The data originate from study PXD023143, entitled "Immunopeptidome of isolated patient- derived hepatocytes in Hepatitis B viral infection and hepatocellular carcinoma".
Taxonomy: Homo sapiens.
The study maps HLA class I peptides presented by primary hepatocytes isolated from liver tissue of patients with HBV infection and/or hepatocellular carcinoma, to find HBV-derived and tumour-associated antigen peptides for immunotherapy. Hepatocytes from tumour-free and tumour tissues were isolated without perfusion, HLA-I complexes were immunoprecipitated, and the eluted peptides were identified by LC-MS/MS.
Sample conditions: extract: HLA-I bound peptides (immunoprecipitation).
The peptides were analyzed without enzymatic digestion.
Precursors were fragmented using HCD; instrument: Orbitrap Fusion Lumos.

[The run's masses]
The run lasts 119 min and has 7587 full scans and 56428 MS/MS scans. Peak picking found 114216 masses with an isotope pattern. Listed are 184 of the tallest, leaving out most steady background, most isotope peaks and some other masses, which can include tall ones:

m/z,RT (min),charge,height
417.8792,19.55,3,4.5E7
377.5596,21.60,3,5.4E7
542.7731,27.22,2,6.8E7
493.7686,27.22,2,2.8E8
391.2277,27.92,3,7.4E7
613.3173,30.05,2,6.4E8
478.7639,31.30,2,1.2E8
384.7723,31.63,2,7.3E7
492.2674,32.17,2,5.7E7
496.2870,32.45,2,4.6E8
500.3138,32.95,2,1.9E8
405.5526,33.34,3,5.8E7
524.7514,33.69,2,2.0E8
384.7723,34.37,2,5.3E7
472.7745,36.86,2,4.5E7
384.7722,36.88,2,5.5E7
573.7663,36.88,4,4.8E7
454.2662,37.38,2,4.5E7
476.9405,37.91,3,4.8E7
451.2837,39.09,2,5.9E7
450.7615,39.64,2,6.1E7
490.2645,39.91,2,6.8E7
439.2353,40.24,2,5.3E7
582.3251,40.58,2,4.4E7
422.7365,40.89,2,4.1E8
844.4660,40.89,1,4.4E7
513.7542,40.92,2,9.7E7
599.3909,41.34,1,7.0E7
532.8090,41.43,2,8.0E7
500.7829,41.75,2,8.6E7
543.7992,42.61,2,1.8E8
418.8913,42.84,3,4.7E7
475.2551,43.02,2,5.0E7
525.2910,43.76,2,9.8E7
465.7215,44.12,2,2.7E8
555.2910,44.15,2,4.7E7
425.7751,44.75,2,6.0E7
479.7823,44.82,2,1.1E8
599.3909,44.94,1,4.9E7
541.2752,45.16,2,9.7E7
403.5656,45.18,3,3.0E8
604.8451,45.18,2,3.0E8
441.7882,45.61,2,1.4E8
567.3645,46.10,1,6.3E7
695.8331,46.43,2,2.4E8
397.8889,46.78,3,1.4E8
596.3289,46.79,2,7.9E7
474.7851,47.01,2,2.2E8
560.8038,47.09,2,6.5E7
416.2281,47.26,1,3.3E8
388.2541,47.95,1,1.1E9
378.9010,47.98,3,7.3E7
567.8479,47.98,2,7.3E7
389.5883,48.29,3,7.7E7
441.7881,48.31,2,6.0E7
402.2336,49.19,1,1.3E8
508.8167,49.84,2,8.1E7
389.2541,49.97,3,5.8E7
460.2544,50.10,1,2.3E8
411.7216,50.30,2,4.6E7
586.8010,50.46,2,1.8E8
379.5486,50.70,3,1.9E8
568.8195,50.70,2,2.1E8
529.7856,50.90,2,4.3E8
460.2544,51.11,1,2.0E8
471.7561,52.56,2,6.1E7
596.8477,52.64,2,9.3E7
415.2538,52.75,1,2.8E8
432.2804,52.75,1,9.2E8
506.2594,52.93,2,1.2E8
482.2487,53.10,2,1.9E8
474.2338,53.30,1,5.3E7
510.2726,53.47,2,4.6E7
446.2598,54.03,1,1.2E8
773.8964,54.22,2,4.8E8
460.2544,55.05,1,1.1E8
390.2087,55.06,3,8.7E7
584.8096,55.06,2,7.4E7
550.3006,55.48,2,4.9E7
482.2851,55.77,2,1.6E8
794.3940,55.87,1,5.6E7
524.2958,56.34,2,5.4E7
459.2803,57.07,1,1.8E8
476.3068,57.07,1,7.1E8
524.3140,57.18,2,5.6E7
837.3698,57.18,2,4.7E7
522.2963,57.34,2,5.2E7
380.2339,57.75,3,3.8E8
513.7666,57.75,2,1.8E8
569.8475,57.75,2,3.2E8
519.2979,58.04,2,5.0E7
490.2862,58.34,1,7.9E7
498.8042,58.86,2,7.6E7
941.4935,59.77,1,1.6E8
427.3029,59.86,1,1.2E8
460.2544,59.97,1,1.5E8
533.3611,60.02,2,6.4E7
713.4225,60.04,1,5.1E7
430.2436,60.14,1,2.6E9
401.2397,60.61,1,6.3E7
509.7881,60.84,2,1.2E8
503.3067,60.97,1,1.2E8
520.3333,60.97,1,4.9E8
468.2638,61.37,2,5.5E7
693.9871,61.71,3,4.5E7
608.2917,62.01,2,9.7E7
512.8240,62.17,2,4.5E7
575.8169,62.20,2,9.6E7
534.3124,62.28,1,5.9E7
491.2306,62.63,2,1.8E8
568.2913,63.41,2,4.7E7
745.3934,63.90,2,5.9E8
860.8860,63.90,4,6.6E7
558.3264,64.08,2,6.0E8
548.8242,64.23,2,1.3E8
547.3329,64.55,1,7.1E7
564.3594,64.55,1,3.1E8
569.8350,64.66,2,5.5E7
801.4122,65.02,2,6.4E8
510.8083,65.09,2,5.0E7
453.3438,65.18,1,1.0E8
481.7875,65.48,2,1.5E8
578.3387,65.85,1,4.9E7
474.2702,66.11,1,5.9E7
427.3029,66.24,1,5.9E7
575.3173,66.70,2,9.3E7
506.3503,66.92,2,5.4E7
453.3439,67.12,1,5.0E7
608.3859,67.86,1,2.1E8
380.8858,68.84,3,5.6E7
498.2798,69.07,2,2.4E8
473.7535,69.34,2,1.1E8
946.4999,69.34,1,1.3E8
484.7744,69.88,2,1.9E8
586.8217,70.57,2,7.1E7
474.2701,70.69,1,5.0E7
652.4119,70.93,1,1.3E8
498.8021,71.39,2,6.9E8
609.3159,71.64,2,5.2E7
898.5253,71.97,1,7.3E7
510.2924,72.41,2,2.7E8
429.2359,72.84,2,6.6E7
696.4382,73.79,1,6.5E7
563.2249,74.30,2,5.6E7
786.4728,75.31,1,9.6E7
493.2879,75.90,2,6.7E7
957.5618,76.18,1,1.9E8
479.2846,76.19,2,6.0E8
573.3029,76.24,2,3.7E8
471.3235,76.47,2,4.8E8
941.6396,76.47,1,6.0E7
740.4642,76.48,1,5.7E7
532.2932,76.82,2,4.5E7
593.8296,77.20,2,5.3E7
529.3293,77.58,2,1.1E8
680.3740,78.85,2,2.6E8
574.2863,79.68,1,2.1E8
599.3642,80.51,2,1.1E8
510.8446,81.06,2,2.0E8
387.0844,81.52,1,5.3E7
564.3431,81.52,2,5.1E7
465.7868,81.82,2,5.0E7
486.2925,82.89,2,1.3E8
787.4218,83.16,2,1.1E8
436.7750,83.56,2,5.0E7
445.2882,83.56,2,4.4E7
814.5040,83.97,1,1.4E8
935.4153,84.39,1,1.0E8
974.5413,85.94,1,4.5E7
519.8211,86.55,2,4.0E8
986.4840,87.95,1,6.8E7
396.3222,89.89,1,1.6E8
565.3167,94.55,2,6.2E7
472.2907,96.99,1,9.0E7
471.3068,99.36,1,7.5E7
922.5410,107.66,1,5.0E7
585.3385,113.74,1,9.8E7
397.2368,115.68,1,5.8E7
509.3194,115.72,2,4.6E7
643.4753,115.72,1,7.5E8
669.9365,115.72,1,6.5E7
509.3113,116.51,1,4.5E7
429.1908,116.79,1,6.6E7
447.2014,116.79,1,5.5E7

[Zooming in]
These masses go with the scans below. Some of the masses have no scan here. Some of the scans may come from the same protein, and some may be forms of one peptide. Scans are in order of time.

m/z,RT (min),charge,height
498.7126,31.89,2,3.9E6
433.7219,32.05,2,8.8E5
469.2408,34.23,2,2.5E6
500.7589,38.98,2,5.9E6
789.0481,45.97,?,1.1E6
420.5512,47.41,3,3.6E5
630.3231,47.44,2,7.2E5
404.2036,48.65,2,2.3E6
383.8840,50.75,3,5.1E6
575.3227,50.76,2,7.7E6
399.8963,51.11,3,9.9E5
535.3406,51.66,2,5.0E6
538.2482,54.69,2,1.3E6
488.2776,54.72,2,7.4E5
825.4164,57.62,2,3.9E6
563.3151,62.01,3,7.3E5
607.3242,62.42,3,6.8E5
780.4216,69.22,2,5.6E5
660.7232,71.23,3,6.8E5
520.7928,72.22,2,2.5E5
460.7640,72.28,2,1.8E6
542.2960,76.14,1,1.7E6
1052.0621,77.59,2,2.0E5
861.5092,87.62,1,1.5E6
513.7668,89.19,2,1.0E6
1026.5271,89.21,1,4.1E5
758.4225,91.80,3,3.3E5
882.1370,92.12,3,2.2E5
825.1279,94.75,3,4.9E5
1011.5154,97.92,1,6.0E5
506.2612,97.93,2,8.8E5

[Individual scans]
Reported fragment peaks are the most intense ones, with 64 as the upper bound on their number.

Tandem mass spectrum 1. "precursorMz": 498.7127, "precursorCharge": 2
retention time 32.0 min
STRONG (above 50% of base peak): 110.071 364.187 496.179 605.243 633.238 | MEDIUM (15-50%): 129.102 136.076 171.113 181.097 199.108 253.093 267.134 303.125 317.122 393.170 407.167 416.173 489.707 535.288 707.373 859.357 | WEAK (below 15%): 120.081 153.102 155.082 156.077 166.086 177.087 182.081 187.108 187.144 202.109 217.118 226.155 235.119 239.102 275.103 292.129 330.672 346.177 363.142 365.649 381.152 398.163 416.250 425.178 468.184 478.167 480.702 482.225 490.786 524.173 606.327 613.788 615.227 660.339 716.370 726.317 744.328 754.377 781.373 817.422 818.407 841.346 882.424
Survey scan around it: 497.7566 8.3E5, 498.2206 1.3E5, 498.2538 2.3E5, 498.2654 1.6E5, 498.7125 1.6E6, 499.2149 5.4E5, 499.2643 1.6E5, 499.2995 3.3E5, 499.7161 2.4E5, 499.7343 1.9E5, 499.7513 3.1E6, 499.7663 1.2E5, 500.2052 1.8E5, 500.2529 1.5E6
Match: HDQDHPTF [very high]
Source protein: Alpha-1-antitrypsin (SERPINA1, P01009)
Peak annotations: 110.071 (immonium H), 120.081 (immonium F), 166.086 (y1), 171.113 (int. PT-CO), 181.097 (int. PT-H2O), 199.108 (int. PT), 235.119 (int. HP), 253.093 (b2), 267.134 (y2), 317.122 (b5 2+), 346.177 (y3-H2O), 363.142 (b3-H2O), 364.187 (y3), 365.649 (b6 2+), 381.152 (b3), 407.167 (b7-H2O 2+), 416.173 (b7 2+), 468.184 (a4), 478.167 (b4-H2O), 489.707 (prec-H2O 2+), 496.179 (b4), 605.243 (a5), 615.227 (b5-H2O), 633.238 (b5), 726.317 (y6-H2O), 744.328 (y6), 841.346 (y7-H2O), 859.357 (y7)

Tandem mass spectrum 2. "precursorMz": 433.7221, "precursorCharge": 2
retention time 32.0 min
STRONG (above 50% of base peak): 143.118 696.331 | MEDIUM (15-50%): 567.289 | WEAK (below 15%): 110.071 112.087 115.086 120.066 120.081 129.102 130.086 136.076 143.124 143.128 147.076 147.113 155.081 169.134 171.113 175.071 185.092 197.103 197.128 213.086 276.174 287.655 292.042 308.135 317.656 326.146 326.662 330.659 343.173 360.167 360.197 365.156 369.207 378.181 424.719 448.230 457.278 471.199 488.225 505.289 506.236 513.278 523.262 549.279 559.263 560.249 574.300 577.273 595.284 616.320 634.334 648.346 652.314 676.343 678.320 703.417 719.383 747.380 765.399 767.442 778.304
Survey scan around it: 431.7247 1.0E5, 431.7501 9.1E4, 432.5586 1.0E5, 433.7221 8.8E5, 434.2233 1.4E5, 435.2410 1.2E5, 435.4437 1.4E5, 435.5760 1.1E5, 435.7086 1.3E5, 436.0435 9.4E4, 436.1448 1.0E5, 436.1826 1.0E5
Match: GIEGRYAT [very high]
Source protein: ATP synthase peripheral stalk subunit OSCP, mitochondrial (ATP5PO, P48047)
Peak annotations: 112.087 (immonium R-NH3), 120.066 (y1), 136.076 (immonium Y), 143.118 (a2), 171.113 (b2), 343.173 (int. EGR), 424.719 (prec-H2O 2+), 448.230 (int. GRYA), 506.236 (int. EGRY), 513.278 (b5), 549.279 (y5-H2O), 567.289 (y5), 648.346 (a6), 676.343 (b6), 678.320 (y6-H2O), 696.331 (y6), 719.383 (a7), 747.380 (b7)

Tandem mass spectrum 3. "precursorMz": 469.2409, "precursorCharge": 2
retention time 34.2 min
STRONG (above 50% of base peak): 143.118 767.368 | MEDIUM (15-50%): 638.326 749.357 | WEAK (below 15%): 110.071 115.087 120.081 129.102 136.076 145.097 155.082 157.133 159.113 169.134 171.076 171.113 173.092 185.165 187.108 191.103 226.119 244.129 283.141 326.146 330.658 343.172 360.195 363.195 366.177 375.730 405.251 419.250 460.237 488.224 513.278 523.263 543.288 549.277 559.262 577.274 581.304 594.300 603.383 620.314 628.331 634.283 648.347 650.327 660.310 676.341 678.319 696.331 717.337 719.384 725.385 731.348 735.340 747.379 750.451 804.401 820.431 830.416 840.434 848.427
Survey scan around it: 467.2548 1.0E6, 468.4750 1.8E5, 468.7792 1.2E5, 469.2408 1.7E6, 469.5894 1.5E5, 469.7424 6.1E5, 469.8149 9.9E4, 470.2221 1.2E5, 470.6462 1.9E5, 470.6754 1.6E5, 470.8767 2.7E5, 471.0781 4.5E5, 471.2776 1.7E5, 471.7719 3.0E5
Against scan 2, this peptide measures about 71.04 Da heavier. Shared peaks include that scan's b2, b5, b6 and b7. Moved by the same mass: that scan's y1 to 191.103 (y2 here), y5 to 638.326 (y6 here), y6 to 767.368 (y7 here).
Match: GIEGRYATA [very high]
Source protein: ATP synthase peripheral stalk subunit OSCP, mitochondrial (ATP5PO, P48047)
Peak annotations: 136.076 (immonium Y), 143.118 (a2), 171.113 (b2), 173.092 (y2-H2O), 191.103 (y2), 244.129 (y3-H2O), 343.172 (int. EGR), 460.237 (prec-H2O 2+), 513.278 (b5), 581.304 (y5), 620.314 (y6-H2O), 638.326 (y6), 648.347 (a6), 676.341 (b6), 719.384 (a7), 747.379 (b7), 749.357 (y7-H2O), 767.368 (y7), 820.431 (a8), 830.416 (b8-H2O), 848.427 (b8)

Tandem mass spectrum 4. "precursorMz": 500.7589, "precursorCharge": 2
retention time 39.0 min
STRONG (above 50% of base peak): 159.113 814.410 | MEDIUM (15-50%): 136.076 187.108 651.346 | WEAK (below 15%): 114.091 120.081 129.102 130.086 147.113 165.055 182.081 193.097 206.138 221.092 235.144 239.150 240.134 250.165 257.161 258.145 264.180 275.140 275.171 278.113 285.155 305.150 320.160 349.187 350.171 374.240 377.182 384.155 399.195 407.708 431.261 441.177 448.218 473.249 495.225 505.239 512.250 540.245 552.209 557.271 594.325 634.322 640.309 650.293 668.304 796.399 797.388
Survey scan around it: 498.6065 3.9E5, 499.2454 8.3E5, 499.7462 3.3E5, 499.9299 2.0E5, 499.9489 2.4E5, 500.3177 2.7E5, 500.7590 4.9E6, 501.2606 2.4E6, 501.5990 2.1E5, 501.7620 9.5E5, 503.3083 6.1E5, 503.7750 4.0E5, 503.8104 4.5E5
Match: SVYGYGVQK [very high]
Source protein: Far upstream element-binding protein 3 (FUBP3, Q96I24)
Peak annotations: 129.102 (y1-H2O), 130.086 (y1-NH3), 136.076 (immonium Y), 147.113 (y1), 159.113 (a2), 187.108 (b2), 193.097 (int. YG-CO), 221.092 (int. YG), 257.161 (y2-H2O), 258.145 (y2-NH3), 275.171 (y2), 278.113 (int. GYG), 285.155 (int. GVQ), 320.160 (int. VYG), 350.171 (b3), 374.240 (y3), 377.182 (int. GYGV), 384.155 (int. YGY), 399.195 (y7-NH3 2+), 407.708 (y7 2+), 431.261 (y4), 441.177 (int. YGYG), 448.218 (int. YGVQ), 594.325 (y5), 634.322 (y6-NH3), 651.346 (y6), 797.388 (y7-NH3), 814.410 (y7)

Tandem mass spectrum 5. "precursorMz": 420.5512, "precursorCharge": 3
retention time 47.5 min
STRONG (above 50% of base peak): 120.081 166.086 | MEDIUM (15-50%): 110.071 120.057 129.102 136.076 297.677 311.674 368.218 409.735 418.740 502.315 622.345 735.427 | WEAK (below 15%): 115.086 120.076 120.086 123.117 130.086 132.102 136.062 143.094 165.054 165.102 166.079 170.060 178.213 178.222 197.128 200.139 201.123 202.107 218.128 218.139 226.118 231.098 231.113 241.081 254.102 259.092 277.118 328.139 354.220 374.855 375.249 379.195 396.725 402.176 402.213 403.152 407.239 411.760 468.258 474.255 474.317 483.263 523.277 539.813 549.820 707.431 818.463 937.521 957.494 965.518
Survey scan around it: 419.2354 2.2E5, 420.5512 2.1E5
Match: HQRTVITEEF [very high]
Source protein: Far upstream element-binding protein 3 (FUBP3, Q96I24)
Peak annotations: 110.071 (immonium H), 120.081 (immonium F), 166.086 (y1), 201.123 (int. TV), 231.098 (int. TE), 241.081 (int. EE-H2O), 259.092 (int. EE), 277.118 (y2-H2O), 311.674 (b5 2+), 368.218 (b6 2+), 409.735 (b7-H2O 2+), 418.740 (b7 2+), 474.255 (b8-H2O 2+), 483.263 (b8 2+), 523.277 (b4), 622.345 (b5), 707.431 (a6), 735.427 (b6), 818.463 (b7-H2O), 937.521 (a8), 965.518 (b8)

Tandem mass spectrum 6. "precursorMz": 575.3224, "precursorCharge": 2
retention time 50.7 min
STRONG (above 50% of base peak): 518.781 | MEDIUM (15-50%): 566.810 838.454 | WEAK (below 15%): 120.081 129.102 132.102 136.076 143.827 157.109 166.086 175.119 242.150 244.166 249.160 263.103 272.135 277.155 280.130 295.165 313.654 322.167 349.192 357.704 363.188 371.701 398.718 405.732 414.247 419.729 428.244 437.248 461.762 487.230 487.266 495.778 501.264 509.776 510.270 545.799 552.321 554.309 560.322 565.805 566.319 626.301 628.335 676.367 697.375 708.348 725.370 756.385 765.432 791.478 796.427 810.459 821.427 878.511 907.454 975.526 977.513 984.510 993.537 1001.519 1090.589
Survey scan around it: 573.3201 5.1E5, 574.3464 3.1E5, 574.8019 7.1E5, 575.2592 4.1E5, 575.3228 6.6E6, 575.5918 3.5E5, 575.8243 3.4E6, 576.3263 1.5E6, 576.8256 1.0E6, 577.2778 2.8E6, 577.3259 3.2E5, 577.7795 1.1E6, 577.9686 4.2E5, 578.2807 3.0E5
Match: RDSQRVLYI [very high]
Source protein: Trafficking protein particle complex subunit 9 (TRAPPC9, Q96Q05)
Peak annotations: 132.102 (y1), 136.076 (immonium Y), 272.135 (b2), 277.155 (y2-H2O), 295.165 (y2), 313.654 (b5-NH3 2+), 322.167 (b5 2+), 363.188 (b6-NH3 2+), 371.701 (b6 2+), 419.729 (b7-NH3 2+), 428.244 (b7 2+), 487.230 (b4), 501.264 (b8-NH3 2+), 509.776 (b8 2+), 566.319 (prec-H2O 2+), 566.810 (prec-NH3 2+), 626.301 (b5-NH3), 725.370 (b6-NH3), 791.478 (y6), 838.454 (b7-NH3), 878.511 (y7), 975.526 (y8-H2O), 993.537 (y8), 1001.519 (b8-NH3)

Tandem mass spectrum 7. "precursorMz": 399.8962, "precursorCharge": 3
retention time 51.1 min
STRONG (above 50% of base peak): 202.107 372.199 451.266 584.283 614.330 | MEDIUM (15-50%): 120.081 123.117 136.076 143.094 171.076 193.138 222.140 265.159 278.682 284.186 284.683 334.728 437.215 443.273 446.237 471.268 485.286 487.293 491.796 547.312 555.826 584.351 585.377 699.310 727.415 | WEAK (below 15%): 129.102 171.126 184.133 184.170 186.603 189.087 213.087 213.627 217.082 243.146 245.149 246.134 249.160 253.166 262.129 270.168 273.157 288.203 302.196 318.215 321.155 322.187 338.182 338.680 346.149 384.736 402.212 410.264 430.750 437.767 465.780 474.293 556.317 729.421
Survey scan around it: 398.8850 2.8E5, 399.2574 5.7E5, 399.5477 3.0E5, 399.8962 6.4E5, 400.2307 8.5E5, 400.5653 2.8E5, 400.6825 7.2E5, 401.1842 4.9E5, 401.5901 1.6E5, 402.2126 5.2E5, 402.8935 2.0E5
Match: SQRVLYIRY [very high]
Source protein: Trafficking protein particle complex subunit 9 (TRAPPC9, Q96Q05)
Peak annotations: 136.076 (immonium Y), 186.603 (b3 2+), 321.155 (y2-NH3), 338.182 (y2), 372.199 (b3), 430.750 (b7 2+), 443.273 (a4), 451.266 (y3), 471.268 (b4), 491.796 (y7 2+), 547.312 (y8-NH3 2+), 555.826 (y8 2+), 584.351 (b5), 614.330 (y4), 727.415 (y5)

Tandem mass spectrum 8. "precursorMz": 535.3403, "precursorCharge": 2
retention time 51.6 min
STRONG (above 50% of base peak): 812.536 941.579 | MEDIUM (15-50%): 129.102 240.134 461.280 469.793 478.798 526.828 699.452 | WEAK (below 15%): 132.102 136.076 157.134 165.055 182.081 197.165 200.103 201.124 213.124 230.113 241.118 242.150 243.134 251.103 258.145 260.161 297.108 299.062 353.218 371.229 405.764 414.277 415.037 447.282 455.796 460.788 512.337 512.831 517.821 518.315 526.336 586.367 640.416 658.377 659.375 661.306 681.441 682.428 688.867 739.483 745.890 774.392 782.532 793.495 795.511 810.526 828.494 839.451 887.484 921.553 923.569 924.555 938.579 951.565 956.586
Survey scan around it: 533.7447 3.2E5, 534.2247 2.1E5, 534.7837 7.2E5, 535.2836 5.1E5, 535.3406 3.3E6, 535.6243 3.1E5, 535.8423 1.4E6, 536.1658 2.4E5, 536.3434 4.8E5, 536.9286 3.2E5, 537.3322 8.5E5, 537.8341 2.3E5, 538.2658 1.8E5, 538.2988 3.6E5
Match: KELLRVAQI [very high]
Source protein: ATP synthase peripheral stalk subunit OSCP, mitochondrial (ATP5PO, P48047)
Peak annotations: 132.102 (y1), 200.103 (int. AQ), 240.134 (b2-H2O), 241.118 (b2-NH3), 242.150 (y2-H2O), 243.134 (y2-NH3), 258.145 (b2), 260.161 (y2), 353.218 (b3-H2O), 371.229 (b3), 405.764 (b7 2+), 460.788 (b8-H2O 2+), 461.280 (b8-NH3 2+), 469.793 (b8 2+), 526.336 (prec-H2O 2+), 526.828 (prec-NH3 2+), 586.367 (y5), 640.416 (b5), 682.428 (y6-NH3), 699.452 (y6), 739.483 (b6), 793.495 (b7-NH3), 795.511 (y7-NH3), 810.526 (b7), 812.536 (y7), 921.553 (b8-NH3), 923.569 (y8-H2O), 924.555 (y8-NH3), 938.579 (b8), 941.579 (y8)

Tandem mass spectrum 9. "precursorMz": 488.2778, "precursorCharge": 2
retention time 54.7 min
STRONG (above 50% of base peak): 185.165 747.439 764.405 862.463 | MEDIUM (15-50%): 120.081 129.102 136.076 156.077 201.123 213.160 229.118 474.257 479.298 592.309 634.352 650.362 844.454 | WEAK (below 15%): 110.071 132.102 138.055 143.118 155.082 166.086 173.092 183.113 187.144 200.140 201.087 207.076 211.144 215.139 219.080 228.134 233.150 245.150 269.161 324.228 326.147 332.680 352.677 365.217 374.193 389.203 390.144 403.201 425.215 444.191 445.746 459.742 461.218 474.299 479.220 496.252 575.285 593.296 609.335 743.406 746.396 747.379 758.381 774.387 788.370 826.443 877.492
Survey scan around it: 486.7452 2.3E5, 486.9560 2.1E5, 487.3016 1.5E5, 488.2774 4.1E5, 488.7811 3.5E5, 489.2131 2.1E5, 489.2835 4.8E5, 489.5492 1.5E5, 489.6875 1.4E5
Match: IDLSRASTL [high]
Source protein: 3-hydroxy-3-methylglutaryl-coenzyme A reductase (HMGCR, P04035)
Peak annotations: 132.102 (y1), 201.123 (a2), 215.139 (y2-H2O), 229.118 (b2), 233.150 (y2), 365.217 (y7-H2O 2+), 634.352 (y6), 743.406 (b7), 747.439 (y7), 826.443 (b8-H2O), 844.454 (b8), 862.463 (y8)
Probably co-isolated: VLNGNPLLH/2 at m/z 488.78, with 156.077 (y1), 213.160 (b2), 269.161 (y2), 479.298 (y4), 650.362 (y6), 764.405 (y7), 877.492 (y8)

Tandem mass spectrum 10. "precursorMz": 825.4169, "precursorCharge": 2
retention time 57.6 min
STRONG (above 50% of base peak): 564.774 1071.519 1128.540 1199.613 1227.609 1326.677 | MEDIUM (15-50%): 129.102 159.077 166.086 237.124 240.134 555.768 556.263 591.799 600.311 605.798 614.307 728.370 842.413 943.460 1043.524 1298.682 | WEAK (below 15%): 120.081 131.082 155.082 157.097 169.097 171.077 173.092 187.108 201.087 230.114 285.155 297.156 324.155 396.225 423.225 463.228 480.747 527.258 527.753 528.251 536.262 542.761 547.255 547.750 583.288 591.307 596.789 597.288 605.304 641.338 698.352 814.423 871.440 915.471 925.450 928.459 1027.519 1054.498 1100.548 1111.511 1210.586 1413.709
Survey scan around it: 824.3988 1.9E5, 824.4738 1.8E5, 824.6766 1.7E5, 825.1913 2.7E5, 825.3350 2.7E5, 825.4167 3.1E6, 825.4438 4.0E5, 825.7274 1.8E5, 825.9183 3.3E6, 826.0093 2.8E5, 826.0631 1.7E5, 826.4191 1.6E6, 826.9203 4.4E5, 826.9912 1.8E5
Match: AENGRLSNTQGVVSAF [very high]
Source protein: ATP synthase peripheral stalk subunit OSCP, mitochondrial (ATP5PO, P48047)
Peak annotations: 120.081 (immonium F), 129.102 (int. GV-CO), 131.082 (int. SA-CO), 157.097 (int. GV), 159.077 (int. SA), 166.086 (y1), 169.097 (int. VS-H2O), 173.092 (a2), 187.108 (int. VS), 201.087 (b2), 230.114 (int. TQ), 237.124 (y2), 285.155 (int. QGV), 324.155 (y3), 423.225 (y4), 463.228 (b9-H2O 2+), 527.258 (b10-H2O 2+), 527.753 (b10-NH3 2+), 528.251 (b5), 536.262 (b10 2+), 555.768 (b11-H2O 2+), 556.263 (b11-NH3 2+), 564.774 (b11 2+), 605.304 (b12-H2O 2+), 605.798 (b12-NH3 2+), 614.307 (b12 2+), 641.338 (b6), 698.352 (b14-H2O 2+), 728.370 (b7), 814.423 (a8), 842.413 (b8), 925.450 (b9-H2O), 943.460 (b9), 1043.524 (a10), 1054.498 (b10-NH3), 1071.519 (b10), 1100.548 (a11), 1111.511 (b11-NH3), 1128.540 (b11), 1199.613 (a12), 1210.586 (b12-NH3), 1227.609 (b12), 1298.682 (a13), 1326.677 (b13), 1413.709 (b14)

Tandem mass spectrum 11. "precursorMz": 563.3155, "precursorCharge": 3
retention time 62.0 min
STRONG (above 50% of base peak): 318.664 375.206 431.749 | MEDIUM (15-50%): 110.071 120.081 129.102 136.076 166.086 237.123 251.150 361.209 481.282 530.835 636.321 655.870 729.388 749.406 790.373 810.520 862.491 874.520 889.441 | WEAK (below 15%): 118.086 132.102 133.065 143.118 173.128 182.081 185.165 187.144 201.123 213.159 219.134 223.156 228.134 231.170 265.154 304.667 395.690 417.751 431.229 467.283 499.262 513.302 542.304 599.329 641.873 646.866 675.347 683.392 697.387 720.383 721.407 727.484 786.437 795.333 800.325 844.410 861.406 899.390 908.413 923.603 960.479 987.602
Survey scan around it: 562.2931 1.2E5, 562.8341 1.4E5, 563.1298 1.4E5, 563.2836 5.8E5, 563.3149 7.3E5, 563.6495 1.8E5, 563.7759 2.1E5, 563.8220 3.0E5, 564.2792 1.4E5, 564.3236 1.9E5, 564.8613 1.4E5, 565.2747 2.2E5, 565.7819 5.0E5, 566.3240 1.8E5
Match: KLEAKTDPSILGGM(ox)IV [high]
Source protein: ATP synthase peripheral stalk subunit OSCP, mitochondrial (ATP5PO, P48047)
Peak annotations: 118.086 (y1), 213.159 (y2-H2O), 231.170 (y2), 542.304 (b10 2+), 646.866 (b13-H2O 2+), 655.870 (b13 2+), 720.383 (b14-H2O 2+), 729.388 (b14 2+), 786.437 (b7)

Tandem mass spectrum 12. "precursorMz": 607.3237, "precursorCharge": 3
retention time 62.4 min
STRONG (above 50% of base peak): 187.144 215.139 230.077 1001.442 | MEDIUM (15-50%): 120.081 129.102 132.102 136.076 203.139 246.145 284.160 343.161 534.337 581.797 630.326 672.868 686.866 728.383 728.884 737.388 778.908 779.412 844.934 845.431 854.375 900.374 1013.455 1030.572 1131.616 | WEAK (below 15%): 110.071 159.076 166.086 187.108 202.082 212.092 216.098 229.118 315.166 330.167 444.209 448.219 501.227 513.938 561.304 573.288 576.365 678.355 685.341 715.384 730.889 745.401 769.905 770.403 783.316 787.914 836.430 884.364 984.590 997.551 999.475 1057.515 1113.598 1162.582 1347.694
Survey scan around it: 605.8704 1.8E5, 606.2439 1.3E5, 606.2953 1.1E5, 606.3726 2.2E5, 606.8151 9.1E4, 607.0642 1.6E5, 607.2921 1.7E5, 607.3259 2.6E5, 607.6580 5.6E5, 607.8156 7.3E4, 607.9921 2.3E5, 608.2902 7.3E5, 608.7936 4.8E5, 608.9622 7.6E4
Match: NDITAKERFSPLTTNL [very high]
Source protein: ATP synthase peripheral stalk subunit OSCP, mitochondrial (ATP5PO, P48047)
Peak annotations: 120.081 (immonium F), 132.102 (y1), 187.144 (int. IT-CO), 202.082 (a2), 215.139 (int. IT), 216.098 (int. TN), 229.118 (y2-NH3), 230.077 (b2), 246.145 (y2), 315.166 (a3), 330.167 (y3-NH3), 343.161 (b3), 444.209 (b4), 573.288 (b10-NH3 2+), 581.797 (b10 2+), 630.326 (b11 2+), 678.355 (b12-NH3 2+), 686.866 (b12 2+), 728.383 (y7-NH3), 730.889 (y13-NH3 2+), 737.388 (b13 2+), 778.908 (b14-H2O 2+), 779.412 (b14-H2O 2+ isotope), 787.914 (b14 2+), 844.934 (b15 2+), 1030.572 (y9-H2O), 1162.582 (b10)

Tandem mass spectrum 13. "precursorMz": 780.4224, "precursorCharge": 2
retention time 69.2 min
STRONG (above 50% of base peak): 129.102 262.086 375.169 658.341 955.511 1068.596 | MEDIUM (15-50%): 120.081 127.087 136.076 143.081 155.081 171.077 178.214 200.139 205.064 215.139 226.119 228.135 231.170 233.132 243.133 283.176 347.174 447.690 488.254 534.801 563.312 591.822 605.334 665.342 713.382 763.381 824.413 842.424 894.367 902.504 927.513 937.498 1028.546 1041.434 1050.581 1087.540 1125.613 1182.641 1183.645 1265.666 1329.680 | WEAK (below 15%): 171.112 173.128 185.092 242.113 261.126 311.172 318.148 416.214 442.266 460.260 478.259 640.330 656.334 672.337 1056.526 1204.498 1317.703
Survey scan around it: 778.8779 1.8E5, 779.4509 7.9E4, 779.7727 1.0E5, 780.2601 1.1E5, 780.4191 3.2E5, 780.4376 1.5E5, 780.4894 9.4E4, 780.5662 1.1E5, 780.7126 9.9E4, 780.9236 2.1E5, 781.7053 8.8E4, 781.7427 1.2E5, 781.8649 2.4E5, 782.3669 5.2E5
Relative to scan 11, this peptide measures about 128.09 Da lighter. The peaks in common include scan 11's y2. Shifted by that mass, divided by the ion's charge: scan 11's b7 to 658.341 (b6 here), b10 2+ to 478.259 (b9 2+ here), b13 2+ to 591.822 (b12 2+ here), b14 2+ to 665.342 (b13 2+ here).
Match: LEAKTDPSILGGM(ox)IV [very high]
Source protein: ATP synthase peripheral stalk subunit OSCP, mitochondrial (ATP5PO, P48047)
Peak annotations: 171.112 (int. LG), 185.092 (int. PS), 200.139 (int. AK), 205.064 (int. GM(ox)), 215.139 (a2), 228.135 (int. LGG), 231.170 (y2), 233.132 (int. M(ox)I-CO), 243.133 (b2), 261.126 (int. M(ox)I), 262.086 (int. GGM(ox)), 318.148 (int. GM(ox)I), 375.169 (int. LGGM(ox)), 416.214 (int. AKTD), 442.266 (b4), 478.259 (b9 2+), 534.801 (b10 2+), 563.312 (b11 2+), 591.822 (b12 2+), 605.334 (y6), 640.330 (b6-H2O), 656.334 (b13-H2O 2+), 658.341 (b6), 665.342 (b13 2+), 824.413 (b8-H2O), 842.424 (b8), 902.504 (y9), 927.513 (a9), 937.498 (b9-H2O), 955.511 (b9), 1050.581 (b10-H2O), 1068.596 (b10), 1125.613 (b11), 1182.641 (b12), 1183.645 (b12 isotope), 1317.703 (y13), 1329.680 (b13)

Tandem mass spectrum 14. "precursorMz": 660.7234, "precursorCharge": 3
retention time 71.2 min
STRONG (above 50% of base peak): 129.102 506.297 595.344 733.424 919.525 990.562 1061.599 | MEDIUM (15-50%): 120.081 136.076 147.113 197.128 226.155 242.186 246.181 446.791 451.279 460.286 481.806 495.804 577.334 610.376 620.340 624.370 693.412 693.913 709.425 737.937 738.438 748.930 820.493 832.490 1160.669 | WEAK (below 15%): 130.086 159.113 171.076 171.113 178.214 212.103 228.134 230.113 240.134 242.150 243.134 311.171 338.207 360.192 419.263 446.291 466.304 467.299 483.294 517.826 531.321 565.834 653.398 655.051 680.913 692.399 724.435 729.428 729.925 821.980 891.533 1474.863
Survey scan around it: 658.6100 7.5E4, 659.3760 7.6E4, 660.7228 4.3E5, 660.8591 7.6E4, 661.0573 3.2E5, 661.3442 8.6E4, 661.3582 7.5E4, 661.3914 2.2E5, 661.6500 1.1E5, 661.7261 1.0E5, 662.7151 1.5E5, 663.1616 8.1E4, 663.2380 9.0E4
Match: (pyro)-QILKEPKVAASVLNPYVK [very high]
Source protein: ATP synthase peripheral stalk subunit OSCP, mitochondrial (ATP5PO, P48047)
Peak annotations: 129.102 (y1-H2O), 130.086 (y1-NH3), 136.076 (immonium Y), 147.113 (y1), 171.113 (int. VA), 197.128 (a2), 212.103 (int. NP), 226.155 (int. PK), 228.134 (int. LN), 230.113 (int. AAS), 242.150 (int. VAA), 242.186 (int. LK), 246.181 (y2), 338.207 (b3), 360.192 (int. PYV), 451.279 (b8-H2O 2+), 460.286 (b8 2+), 466.304 (b4), 467.299 (int. PKVAA), 483.294 (int. KEPK), 495.804 (b9 2+), 506.297 (y4), 531.321 (b10 2+), 565.834 (b11-H2O 2+), 577.334 (b5-H2O), 595.344 (b5), 620.340 (y5), 624.370 (b12 2+), 655.051 (prec-NH3 3+), 680.913 (b13 2+), 692.399 (b6), 693.412 (y13 2+), 693.913 (y13 2+ isotope), 729.428 (b14-NH3 2+), 729.925 (b14-NH3 2+ isotope), 733.424 (y6), 737.937 (b14 2+), 738.438 (b14 2+ isotope), 748.930 (y14-H2O 2+), 820.493 (b7), 821.980 (y15 2+), 832.490 (y7), 919.525 (y8), 990.562 (y9), 1061.599 (y10), 1160.669 (y11), 1474.863 (b14)

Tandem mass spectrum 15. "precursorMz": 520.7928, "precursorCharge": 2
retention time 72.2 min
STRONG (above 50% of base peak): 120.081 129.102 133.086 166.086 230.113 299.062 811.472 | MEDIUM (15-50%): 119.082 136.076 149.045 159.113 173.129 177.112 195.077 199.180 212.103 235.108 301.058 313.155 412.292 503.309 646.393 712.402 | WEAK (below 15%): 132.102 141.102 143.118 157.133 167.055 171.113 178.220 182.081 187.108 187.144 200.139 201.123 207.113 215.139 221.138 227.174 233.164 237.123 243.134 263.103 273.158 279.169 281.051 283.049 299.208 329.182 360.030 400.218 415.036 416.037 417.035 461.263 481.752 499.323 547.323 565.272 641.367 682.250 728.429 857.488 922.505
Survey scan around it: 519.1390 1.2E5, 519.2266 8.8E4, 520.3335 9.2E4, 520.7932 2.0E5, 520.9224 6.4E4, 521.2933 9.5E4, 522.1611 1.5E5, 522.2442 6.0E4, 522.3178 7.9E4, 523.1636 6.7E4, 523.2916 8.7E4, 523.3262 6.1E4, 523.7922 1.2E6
Match: TQVAKISFF [very high]
Source protein: Solute carrier family 35 member F5 (SLC35F5, Q8WV83)
Peak annotations: 120.081 (immonium F), 166.086 (y1), 212.103 (b2-H2O), 230.113 (b2), 299.208 (int. VAK), 313.155 (y2), 329.182 (b3), 400.218 (b4), 412.292 (int. VAKI), 461.263 (y8-H2O 2+), 641.367 (y5), 712.402 (y6), 728.429 (b7), 811.472 (y7), 857.488 (b8-H2O), 922.505 (y8-NH3)

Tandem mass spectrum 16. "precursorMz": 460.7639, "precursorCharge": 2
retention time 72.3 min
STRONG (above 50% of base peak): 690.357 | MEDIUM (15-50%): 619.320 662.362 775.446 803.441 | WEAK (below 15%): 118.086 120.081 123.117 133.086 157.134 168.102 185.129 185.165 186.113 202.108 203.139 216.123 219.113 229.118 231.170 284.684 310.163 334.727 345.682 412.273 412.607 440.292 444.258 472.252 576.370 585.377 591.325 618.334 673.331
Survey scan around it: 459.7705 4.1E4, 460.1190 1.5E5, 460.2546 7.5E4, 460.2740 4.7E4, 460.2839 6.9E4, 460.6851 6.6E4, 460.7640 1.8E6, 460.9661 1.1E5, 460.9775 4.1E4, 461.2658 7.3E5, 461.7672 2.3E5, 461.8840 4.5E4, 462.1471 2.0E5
Match: RDTVFALV [very high]
Source protein: Alpha-1-antitrypsin (SERPINA1, P01009)
Peak annotations: 118.086 (y1), 120.081 (immonium F), 157.134 (int. AL-CO), 185.129 (int. AL), 219.113 (int. FA), 231.170 (y2), 310.163 (b5 2+), 345.682 (b6 2+), 444.258 (a4), 472.252 (b4), 591.325 (a5), 619.320 (b5), 662.362 (a6), 673.331 (b6-NH3), 690.357 (b6), 775.446 (a7), 803.441 (b7)

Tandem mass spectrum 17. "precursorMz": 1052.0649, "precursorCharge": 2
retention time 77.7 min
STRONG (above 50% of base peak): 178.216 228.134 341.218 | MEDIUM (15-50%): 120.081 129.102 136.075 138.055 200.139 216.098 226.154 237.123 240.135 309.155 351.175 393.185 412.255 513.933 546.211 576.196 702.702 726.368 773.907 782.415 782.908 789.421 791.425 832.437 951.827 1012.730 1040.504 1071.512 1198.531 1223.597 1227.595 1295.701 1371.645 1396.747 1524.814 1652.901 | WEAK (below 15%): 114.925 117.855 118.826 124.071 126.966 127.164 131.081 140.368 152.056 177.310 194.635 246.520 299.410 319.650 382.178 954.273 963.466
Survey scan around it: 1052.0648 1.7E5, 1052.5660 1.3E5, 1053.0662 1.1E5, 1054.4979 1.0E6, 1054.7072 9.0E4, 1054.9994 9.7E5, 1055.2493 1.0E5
Against scan 10, the neutral mass is about 453.30 Da heavier. Shared peaks include scan 10's y2. Moved by the same mass, divided by the ion's charge: that scan's b8 to 1295.701 (b12 here), b9 to 1396.747 (b13 here), b10 to 1524.814 (b14 here), b11 2+ to 791.425 (b15 2+ here).
Match: INLLAENGRLSNTQGVVSAF [high]
Source protein: ATP synthase peripheral stalk subunit OSCP, mitochondrial (ATP5PO, P48047)
Peak annotations: 120.081 (immonium F), 200.139 (a2), 228.134 (b2), 237.123 (y2), 341.218 (b3), 412.255 (int. NLLA), 782.415 (b15-H2O 2+), 782.908 (b15-NH3 2+), 791.425 (b15 2+), 832.437 (b16-NH3 2+), 1295.701 (b12), 1396.747 (b13), 1524.814 (b14)

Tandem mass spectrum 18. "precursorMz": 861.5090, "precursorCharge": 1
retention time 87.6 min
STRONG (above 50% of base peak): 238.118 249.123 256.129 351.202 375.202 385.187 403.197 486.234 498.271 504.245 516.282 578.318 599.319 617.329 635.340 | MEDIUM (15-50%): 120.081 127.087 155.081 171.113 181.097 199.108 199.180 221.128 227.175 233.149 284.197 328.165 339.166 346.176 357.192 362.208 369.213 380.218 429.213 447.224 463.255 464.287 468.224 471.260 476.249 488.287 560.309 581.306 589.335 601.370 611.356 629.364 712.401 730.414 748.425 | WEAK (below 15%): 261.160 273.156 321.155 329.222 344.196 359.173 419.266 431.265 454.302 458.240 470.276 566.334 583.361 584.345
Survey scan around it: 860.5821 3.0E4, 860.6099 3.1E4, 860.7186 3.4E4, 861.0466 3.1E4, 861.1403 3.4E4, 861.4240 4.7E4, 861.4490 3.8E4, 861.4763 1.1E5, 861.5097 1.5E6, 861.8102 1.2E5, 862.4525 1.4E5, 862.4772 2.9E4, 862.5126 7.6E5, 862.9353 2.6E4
Match: ILGPTFTL [very high]
Source protein: 3-hydroxy-3-methylglutaryl-coenzyme A reductase (HMGCR, P04035)
Peak annotations: 120.081 (immonium F), 199.180 (a2), 227.175 (b2), 233.149 (y2), 238.118 (int. GPT-H2O), 256.129 (int. GPT), 284.197 (b3), 328.165 (int. PTF-H2O), 346.176 (int. PTF), 362.208 (y3-H2O), 369.213 (int. LGPT), 380.218 (y3), 403.197 (int. GPTF), 447.224 (int. PTFT), 463.255 (y4-H2O), 464.287 (b5-H2O), 560.309 (y5-H2O), 578.318 (y5), 601.370 (a6), 611.356 (b6-H2O), 617.329 (y6-H2O), 629.364 (b6), 635.340 (y6), 712.401 (b7-H2O), 730.414 (b7), 748.425 (y7)

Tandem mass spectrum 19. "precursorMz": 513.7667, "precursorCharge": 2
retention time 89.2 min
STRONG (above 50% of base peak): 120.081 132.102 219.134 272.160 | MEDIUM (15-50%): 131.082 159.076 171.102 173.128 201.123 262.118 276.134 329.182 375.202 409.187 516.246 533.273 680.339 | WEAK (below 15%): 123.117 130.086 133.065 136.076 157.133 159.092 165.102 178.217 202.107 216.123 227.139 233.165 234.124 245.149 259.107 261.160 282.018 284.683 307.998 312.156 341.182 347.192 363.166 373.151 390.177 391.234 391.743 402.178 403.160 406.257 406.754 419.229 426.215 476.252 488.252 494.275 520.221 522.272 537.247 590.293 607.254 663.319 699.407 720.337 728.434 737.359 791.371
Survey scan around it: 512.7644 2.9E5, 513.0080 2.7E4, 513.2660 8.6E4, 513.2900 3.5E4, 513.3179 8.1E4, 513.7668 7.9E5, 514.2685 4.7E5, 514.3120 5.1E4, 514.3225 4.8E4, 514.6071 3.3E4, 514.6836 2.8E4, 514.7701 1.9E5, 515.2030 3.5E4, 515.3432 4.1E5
Match: SAIFNFQSL [very high]
Source protein: Protein kish-A (TMEM167A, Q8TBQ9)
Peak annotations: 120.081 (immonium F), 131.082 (a2), 132.102 (y1), 159.076 (b2), 201.123 (y2-H2O), 219.134 (y2), 233.165 (int. IF-CO), 234.124 (int. FN-CO), 261.160 (int. IF), 262.118 (int. FN), 272.160 (b3), 276.134 (int. FQ), 329.182 (y3-H2O), 347.192 (y3), 363.166 (int. FQS), 375.202 (int. IFN), 390.177 (int. NFQ), 391.234 (a4), 409.187 (int. FNF), 419.229 (b4), 476.252 (y4-H2O), 516.246 (b5-NH3), 522.272 (int. IFNF), 533.273 (b5), 537.247 (int. FNFQ), 590.293 (y5-H2O), 663.319 (b6-NH3), 680.339 (b6), 737.359 (y6-H2O), 791.371 (b7-NH3)

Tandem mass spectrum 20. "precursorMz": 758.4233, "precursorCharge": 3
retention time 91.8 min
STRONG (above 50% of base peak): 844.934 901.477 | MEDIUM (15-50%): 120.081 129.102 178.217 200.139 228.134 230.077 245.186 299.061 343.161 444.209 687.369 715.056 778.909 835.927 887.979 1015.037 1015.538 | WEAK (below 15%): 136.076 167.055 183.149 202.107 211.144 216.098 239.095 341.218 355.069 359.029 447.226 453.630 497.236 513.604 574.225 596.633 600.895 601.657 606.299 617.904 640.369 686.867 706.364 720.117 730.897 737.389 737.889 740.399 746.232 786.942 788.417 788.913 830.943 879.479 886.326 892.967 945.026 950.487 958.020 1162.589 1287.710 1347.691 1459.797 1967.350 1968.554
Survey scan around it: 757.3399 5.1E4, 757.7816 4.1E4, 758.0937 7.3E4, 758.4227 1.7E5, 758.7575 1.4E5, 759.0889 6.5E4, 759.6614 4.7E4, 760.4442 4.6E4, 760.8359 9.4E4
Compared with scan 12, this peptide measures about 453.30 Da heavier. Recurring here: that scan's b2, b3, b4, b10, b12 2+, b13 2+ and b15 2+.
Match: NDITAKERFSPLTTNLINLL [very high]
Source protein: ATP synthase peripheral stalk subunit OSCP, mitochondrial (ATP5PO, P48047)
Peak annotations: 120.081 (immonium F), 230.077 (b2), 245.186 (y2), 341.218 (y3-H2O), 343.161 (b3), 444.209 (b4), 497.236 (b5-H2O), 640.369 (int. PLTTNL), 686.867 (b12 2+), 687.369 (b12 2+ isotope), 737.389 (b13 2+), 737.889 (b13 2+ isotope), 778.909 (b14-H2O 2+), 835.927 (b15-H2O 2+), 844.934 (b15 2+), 892.967 (b16-NH3 2+), 901.477 (b16 2+), 958.020 (b17 2+), 1015.037 (b18 2+), 1015.538 (b18 2+ isotope), 1162.589 (b10)

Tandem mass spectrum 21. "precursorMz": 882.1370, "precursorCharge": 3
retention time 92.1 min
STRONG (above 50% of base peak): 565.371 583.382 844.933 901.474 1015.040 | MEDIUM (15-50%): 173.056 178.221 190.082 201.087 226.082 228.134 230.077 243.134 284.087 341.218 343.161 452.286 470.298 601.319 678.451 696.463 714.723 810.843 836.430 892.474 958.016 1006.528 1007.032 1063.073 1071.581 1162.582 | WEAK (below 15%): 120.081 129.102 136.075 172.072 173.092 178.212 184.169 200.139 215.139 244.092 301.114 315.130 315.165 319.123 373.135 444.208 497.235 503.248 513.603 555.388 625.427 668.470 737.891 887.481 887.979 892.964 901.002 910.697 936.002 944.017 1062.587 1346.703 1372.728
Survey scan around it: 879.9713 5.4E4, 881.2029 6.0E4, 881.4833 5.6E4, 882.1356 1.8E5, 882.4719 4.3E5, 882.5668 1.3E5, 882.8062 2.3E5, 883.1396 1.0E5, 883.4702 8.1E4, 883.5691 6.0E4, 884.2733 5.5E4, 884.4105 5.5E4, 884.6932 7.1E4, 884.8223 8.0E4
Relative to scan 20, this peptide measures about 371.14 Da heavier. The peaks in common include scan 20's b2, b3, b4, b10, b15 2+, b16 2+, b17 2+ and b18 2+.
Match: NDITAKERFSPLTTNLINLLAENG [very high]
Source protein: ATP synthase peripheral stalk subunit OSCP, mitochondrial (ATP5PO, P48047)
Peak annotations: 120.081 (immonium F), 172.072 (y2-H2O), 173.056 (y2-NH3), 173.092 (int. TA), 190.082 (y2), 200.139 (int. AK), 201.087 (int. AE), 215.139 (int. IT), 226.082 (int. EN-H2O), 228.134 (int. NL), 230.077 (b2), 244.092 (int. EN), 301.114 (y3-H2O), 315.130 (int. AEN), 315.165 (a3), 319.123 (y3), 341.218 (int. NLI), 343.161 (b3), 373.135 (y4-NH3), 444.208 (b4), 497.235 (b5-H2O), 503.248 (y5), 844.933 (b15 2+), 892.474 (b16-H2O 2+), 892.964 (b16-NH3 2+), 901.474 (b16 2+), 958.016 (b17 2+), 1006.528 (b18-NH3 2+), 1007.032 (b18-NH3 2+ isotope), 1015.040 (b18 2+), 1063.073 (b19-NH3 2+), 1071.581 (b19 2+), 1162.582 (b10), 1372.728 (b12)

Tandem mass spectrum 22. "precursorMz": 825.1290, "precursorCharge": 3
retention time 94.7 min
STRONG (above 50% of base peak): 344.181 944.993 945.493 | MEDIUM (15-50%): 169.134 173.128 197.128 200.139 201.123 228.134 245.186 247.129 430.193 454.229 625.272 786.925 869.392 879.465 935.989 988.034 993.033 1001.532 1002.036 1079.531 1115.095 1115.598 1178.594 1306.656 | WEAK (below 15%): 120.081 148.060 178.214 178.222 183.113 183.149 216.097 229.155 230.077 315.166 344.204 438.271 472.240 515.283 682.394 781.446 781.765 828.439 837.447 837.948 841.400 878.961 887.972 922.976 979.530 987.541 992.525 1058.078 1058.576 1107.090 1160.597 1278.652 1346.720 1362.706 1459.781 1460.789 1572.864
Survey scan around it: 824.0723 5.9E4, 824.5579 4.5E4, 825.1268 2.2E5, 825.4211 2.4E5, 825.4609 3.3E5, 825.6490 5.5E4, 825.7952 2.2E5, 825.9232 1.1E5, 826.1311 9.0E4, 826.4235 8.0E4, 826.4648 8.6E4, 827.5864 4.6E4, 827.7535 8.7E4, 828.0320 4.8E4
Compared with scan 20, this peptide measures about 200.12 Da heavier. The peaks in common include scan 20's y2. Shifted by that mass, divided by the ion's charge: that scan's b2 to 430.193 (b4 here), b10 to 1362.706 (b12 here), b12 2+ to 786.925 (b14 2+ here), b13 2+ to 837.447 (b15 2+ here), b15 2+ to 944.993 (b17 2+ here).
Match: SLNDITAKERFSPLTTNLINLL [very high]
Source protein: ATP synthase peripheral stalk subunit OSCP, mitochondrial (ATP5PO, P48047)
Peak annotations: 120.081 (immonium F), 173.128 (a2), 183.113 (b2-H2O), 201.123 (b2), 245.186 (y2), 315.166 (b3), 430.193 (b4), 786.925 (b14 2+), 828.439 (b15-H2O 2+), 837.447 (b15 2+), 837.948 (b15 2+ isotope), 878.961 (b16-H2O 2+), 879.465 (b16-NH3 2+), 887.972 (b16 2+), 935.989 (b17-H2O 2+), 944.993 (b17 2+), 945.493 (b17 2+ isotope), 992.525 (b18-H2O 2+), 993.033 (b18-H2O 2+ isotope), 1001.532 (b18 2+), 1002.036 (b18 2+ isotope), 1058.078 (b19 2+), 1058.576 (b19 2+ isotope), 1115.095 (b20 2+), 1115.598 (b20 2+ isotope), 1362.706 (b12)

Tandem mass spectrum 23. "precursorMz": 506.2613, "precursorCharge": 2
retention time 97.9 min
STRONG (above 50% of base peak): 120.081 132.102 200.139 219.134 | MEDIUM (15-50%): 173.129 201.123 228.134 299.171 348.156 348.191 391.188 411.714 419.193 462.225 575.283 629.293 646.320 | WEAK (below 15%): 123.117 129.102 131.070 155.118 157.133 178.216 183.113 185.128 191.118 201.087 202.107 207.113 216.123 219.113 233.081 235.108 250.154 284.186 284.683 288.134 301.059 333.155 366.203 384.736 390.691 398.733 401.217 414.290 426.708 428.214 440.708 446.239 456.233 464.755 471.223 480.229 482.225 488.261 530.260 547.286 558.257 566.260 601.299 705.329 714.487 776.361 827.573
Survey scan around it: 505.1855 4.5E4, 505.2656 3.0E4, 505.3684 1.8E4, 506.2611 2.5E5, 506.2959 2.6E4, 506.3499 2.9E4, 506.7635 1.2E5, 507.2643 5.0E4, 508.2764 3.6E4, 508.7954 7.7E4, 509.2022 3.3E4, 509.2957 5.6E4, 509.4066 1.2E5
Match: NLAEFAFSL [very high]
Source protein: Alpha-1-antitrypsin (SERPINA1, P01009)
Peak annotations: 120.081 (immonium F), 132.102 (y1), 157.133 (int. LA-CO), 185.128 (int. LA), 191.118 (int. FA-CO), 200.139 (a2), 201.087 (int. AE), 201.123 (y2-H2O), 207.113 (int. FS-CO), 219.113 (int. FA), 219.134 (y2), 228.134 (b2), 235.108 (int. FS), 299.171 (b3), 348.156 (int. AEF), 348.191 (y3-H2O), 366.203 (y3), 419.193 (int. AEFA), 428.214 (b4), 547.286 (a5), 558.257 (b5-NH3), 575.283 (b5), 629.293 (b6-NH3), 646.320 (b6), 776.361 (b7-NH3)

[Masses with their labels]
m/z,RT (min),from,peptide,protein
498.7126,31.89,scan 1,HDQDHPTF,SERPINA1
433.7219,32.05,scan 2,GIEGRYAT,ATP5PO
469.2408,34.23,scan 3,GIEGRYATA,ATP5PO
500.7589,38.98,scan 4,SVYGYGVQK,FUBP3
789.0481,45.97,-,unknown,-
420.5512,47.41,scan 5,HQRTVITEEF,FUBP3
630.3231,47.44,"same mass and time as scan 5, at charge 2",HQRTVITEEF,FUBP3
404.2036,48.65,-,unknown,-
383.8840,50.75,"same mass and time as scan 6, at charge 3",RDSQRVLYI,TRAPPC9
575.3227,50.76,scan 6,RDSQRVLYI,TRAPPC9
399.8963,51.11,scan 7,SQRVLYIRY,TRAPPC9
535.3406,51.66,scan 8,KELLRVAQI,ATP5PO
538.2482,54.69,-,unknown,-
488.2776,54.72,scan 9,IDLSRASTL,HMGCR
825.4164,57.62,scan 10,AENGRLSNTQGVVSAF,ATP5PO
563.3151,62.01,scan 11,KLEAKTDPSILGGM(ox)IV,ATP5PO
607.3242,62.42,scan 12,NDITAKERFSPLTTNL,ATP5PO
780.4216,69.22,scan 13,LEAKTDPSILGGM(ox)IV,ATP5PO
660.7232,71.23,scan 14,(pyro)-QILKEPKVAASVLNPYVK,ATP5PO
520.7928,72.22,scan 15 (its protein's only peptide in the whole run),TQVAKISFF,SLC35F5 (rests on one peptide)
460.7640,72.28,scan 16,RDTVFALV,SERPINA1
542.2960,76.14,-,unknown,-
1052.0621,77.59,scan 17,INLLAENGRLSNTQGVVSAF,ATP5PO
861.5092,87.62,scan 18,ILGPTFTL,HMGCR
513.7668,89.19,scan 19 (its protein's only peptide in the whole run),SAIFNFQSL,TMEM167A (rests on one peptide)
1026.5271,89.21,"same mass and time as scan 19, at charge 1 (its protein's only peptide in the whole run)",SAIFNFQSL,TMEM167A (rests on one peptide)
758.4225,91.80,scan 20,NDITAKERFSPLTTNLINLL,ATP5PO
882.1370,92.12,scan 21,NDITAKERFSPLTTNLINLLAENG,ATP5PO
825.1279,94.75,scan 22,SLNDITAKERFSPLTTNLINLL,ATP5PO
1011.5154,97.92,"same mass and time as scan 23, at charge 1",NLAEFAFSL,SERPINA1
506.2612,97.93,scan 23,NLAEFAFSL,SERPINA1

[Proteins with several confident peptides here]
- Scans 1, 16 and 23: 3 peptides of Alpha-1-antitrypsin (SERPINA1, P01009). These scans cover residues 40-47, 53-61 and 202-209 of its 418 residues.
- Scans 2, 3, 8, 10, 11, 12, 13, 14, 17, 20, 21 and 22: 12 peptides of ATP synthase peripheral stalk subunit OSCP, mitochondrial (ATP5PO, P48047). These scans cover residues 36-44, 60-84, 91-128 and 172-187 of its 213 residues.
- Scans 4 and 5: 2 peptides of Far upstream element-binding protein 3 (FUBP3, Q96I24). These scans cover residues 49-57 and 73-82 of its 572 residues.
- Scans 6 and 7: 2 peptides of Trafficking protein particle complex subunit 9 (TRAPPC9, Q96Q05). These scans cover residues 47-57 of its 1148 residues.
- Scans 9 and 18: 2 peptides of 3-hydroxy-3-methylglutaryl-coenzyme A reductase (HMGCR, P04035). These scans cover residues 132-140 and 163-170 of its 888 residues.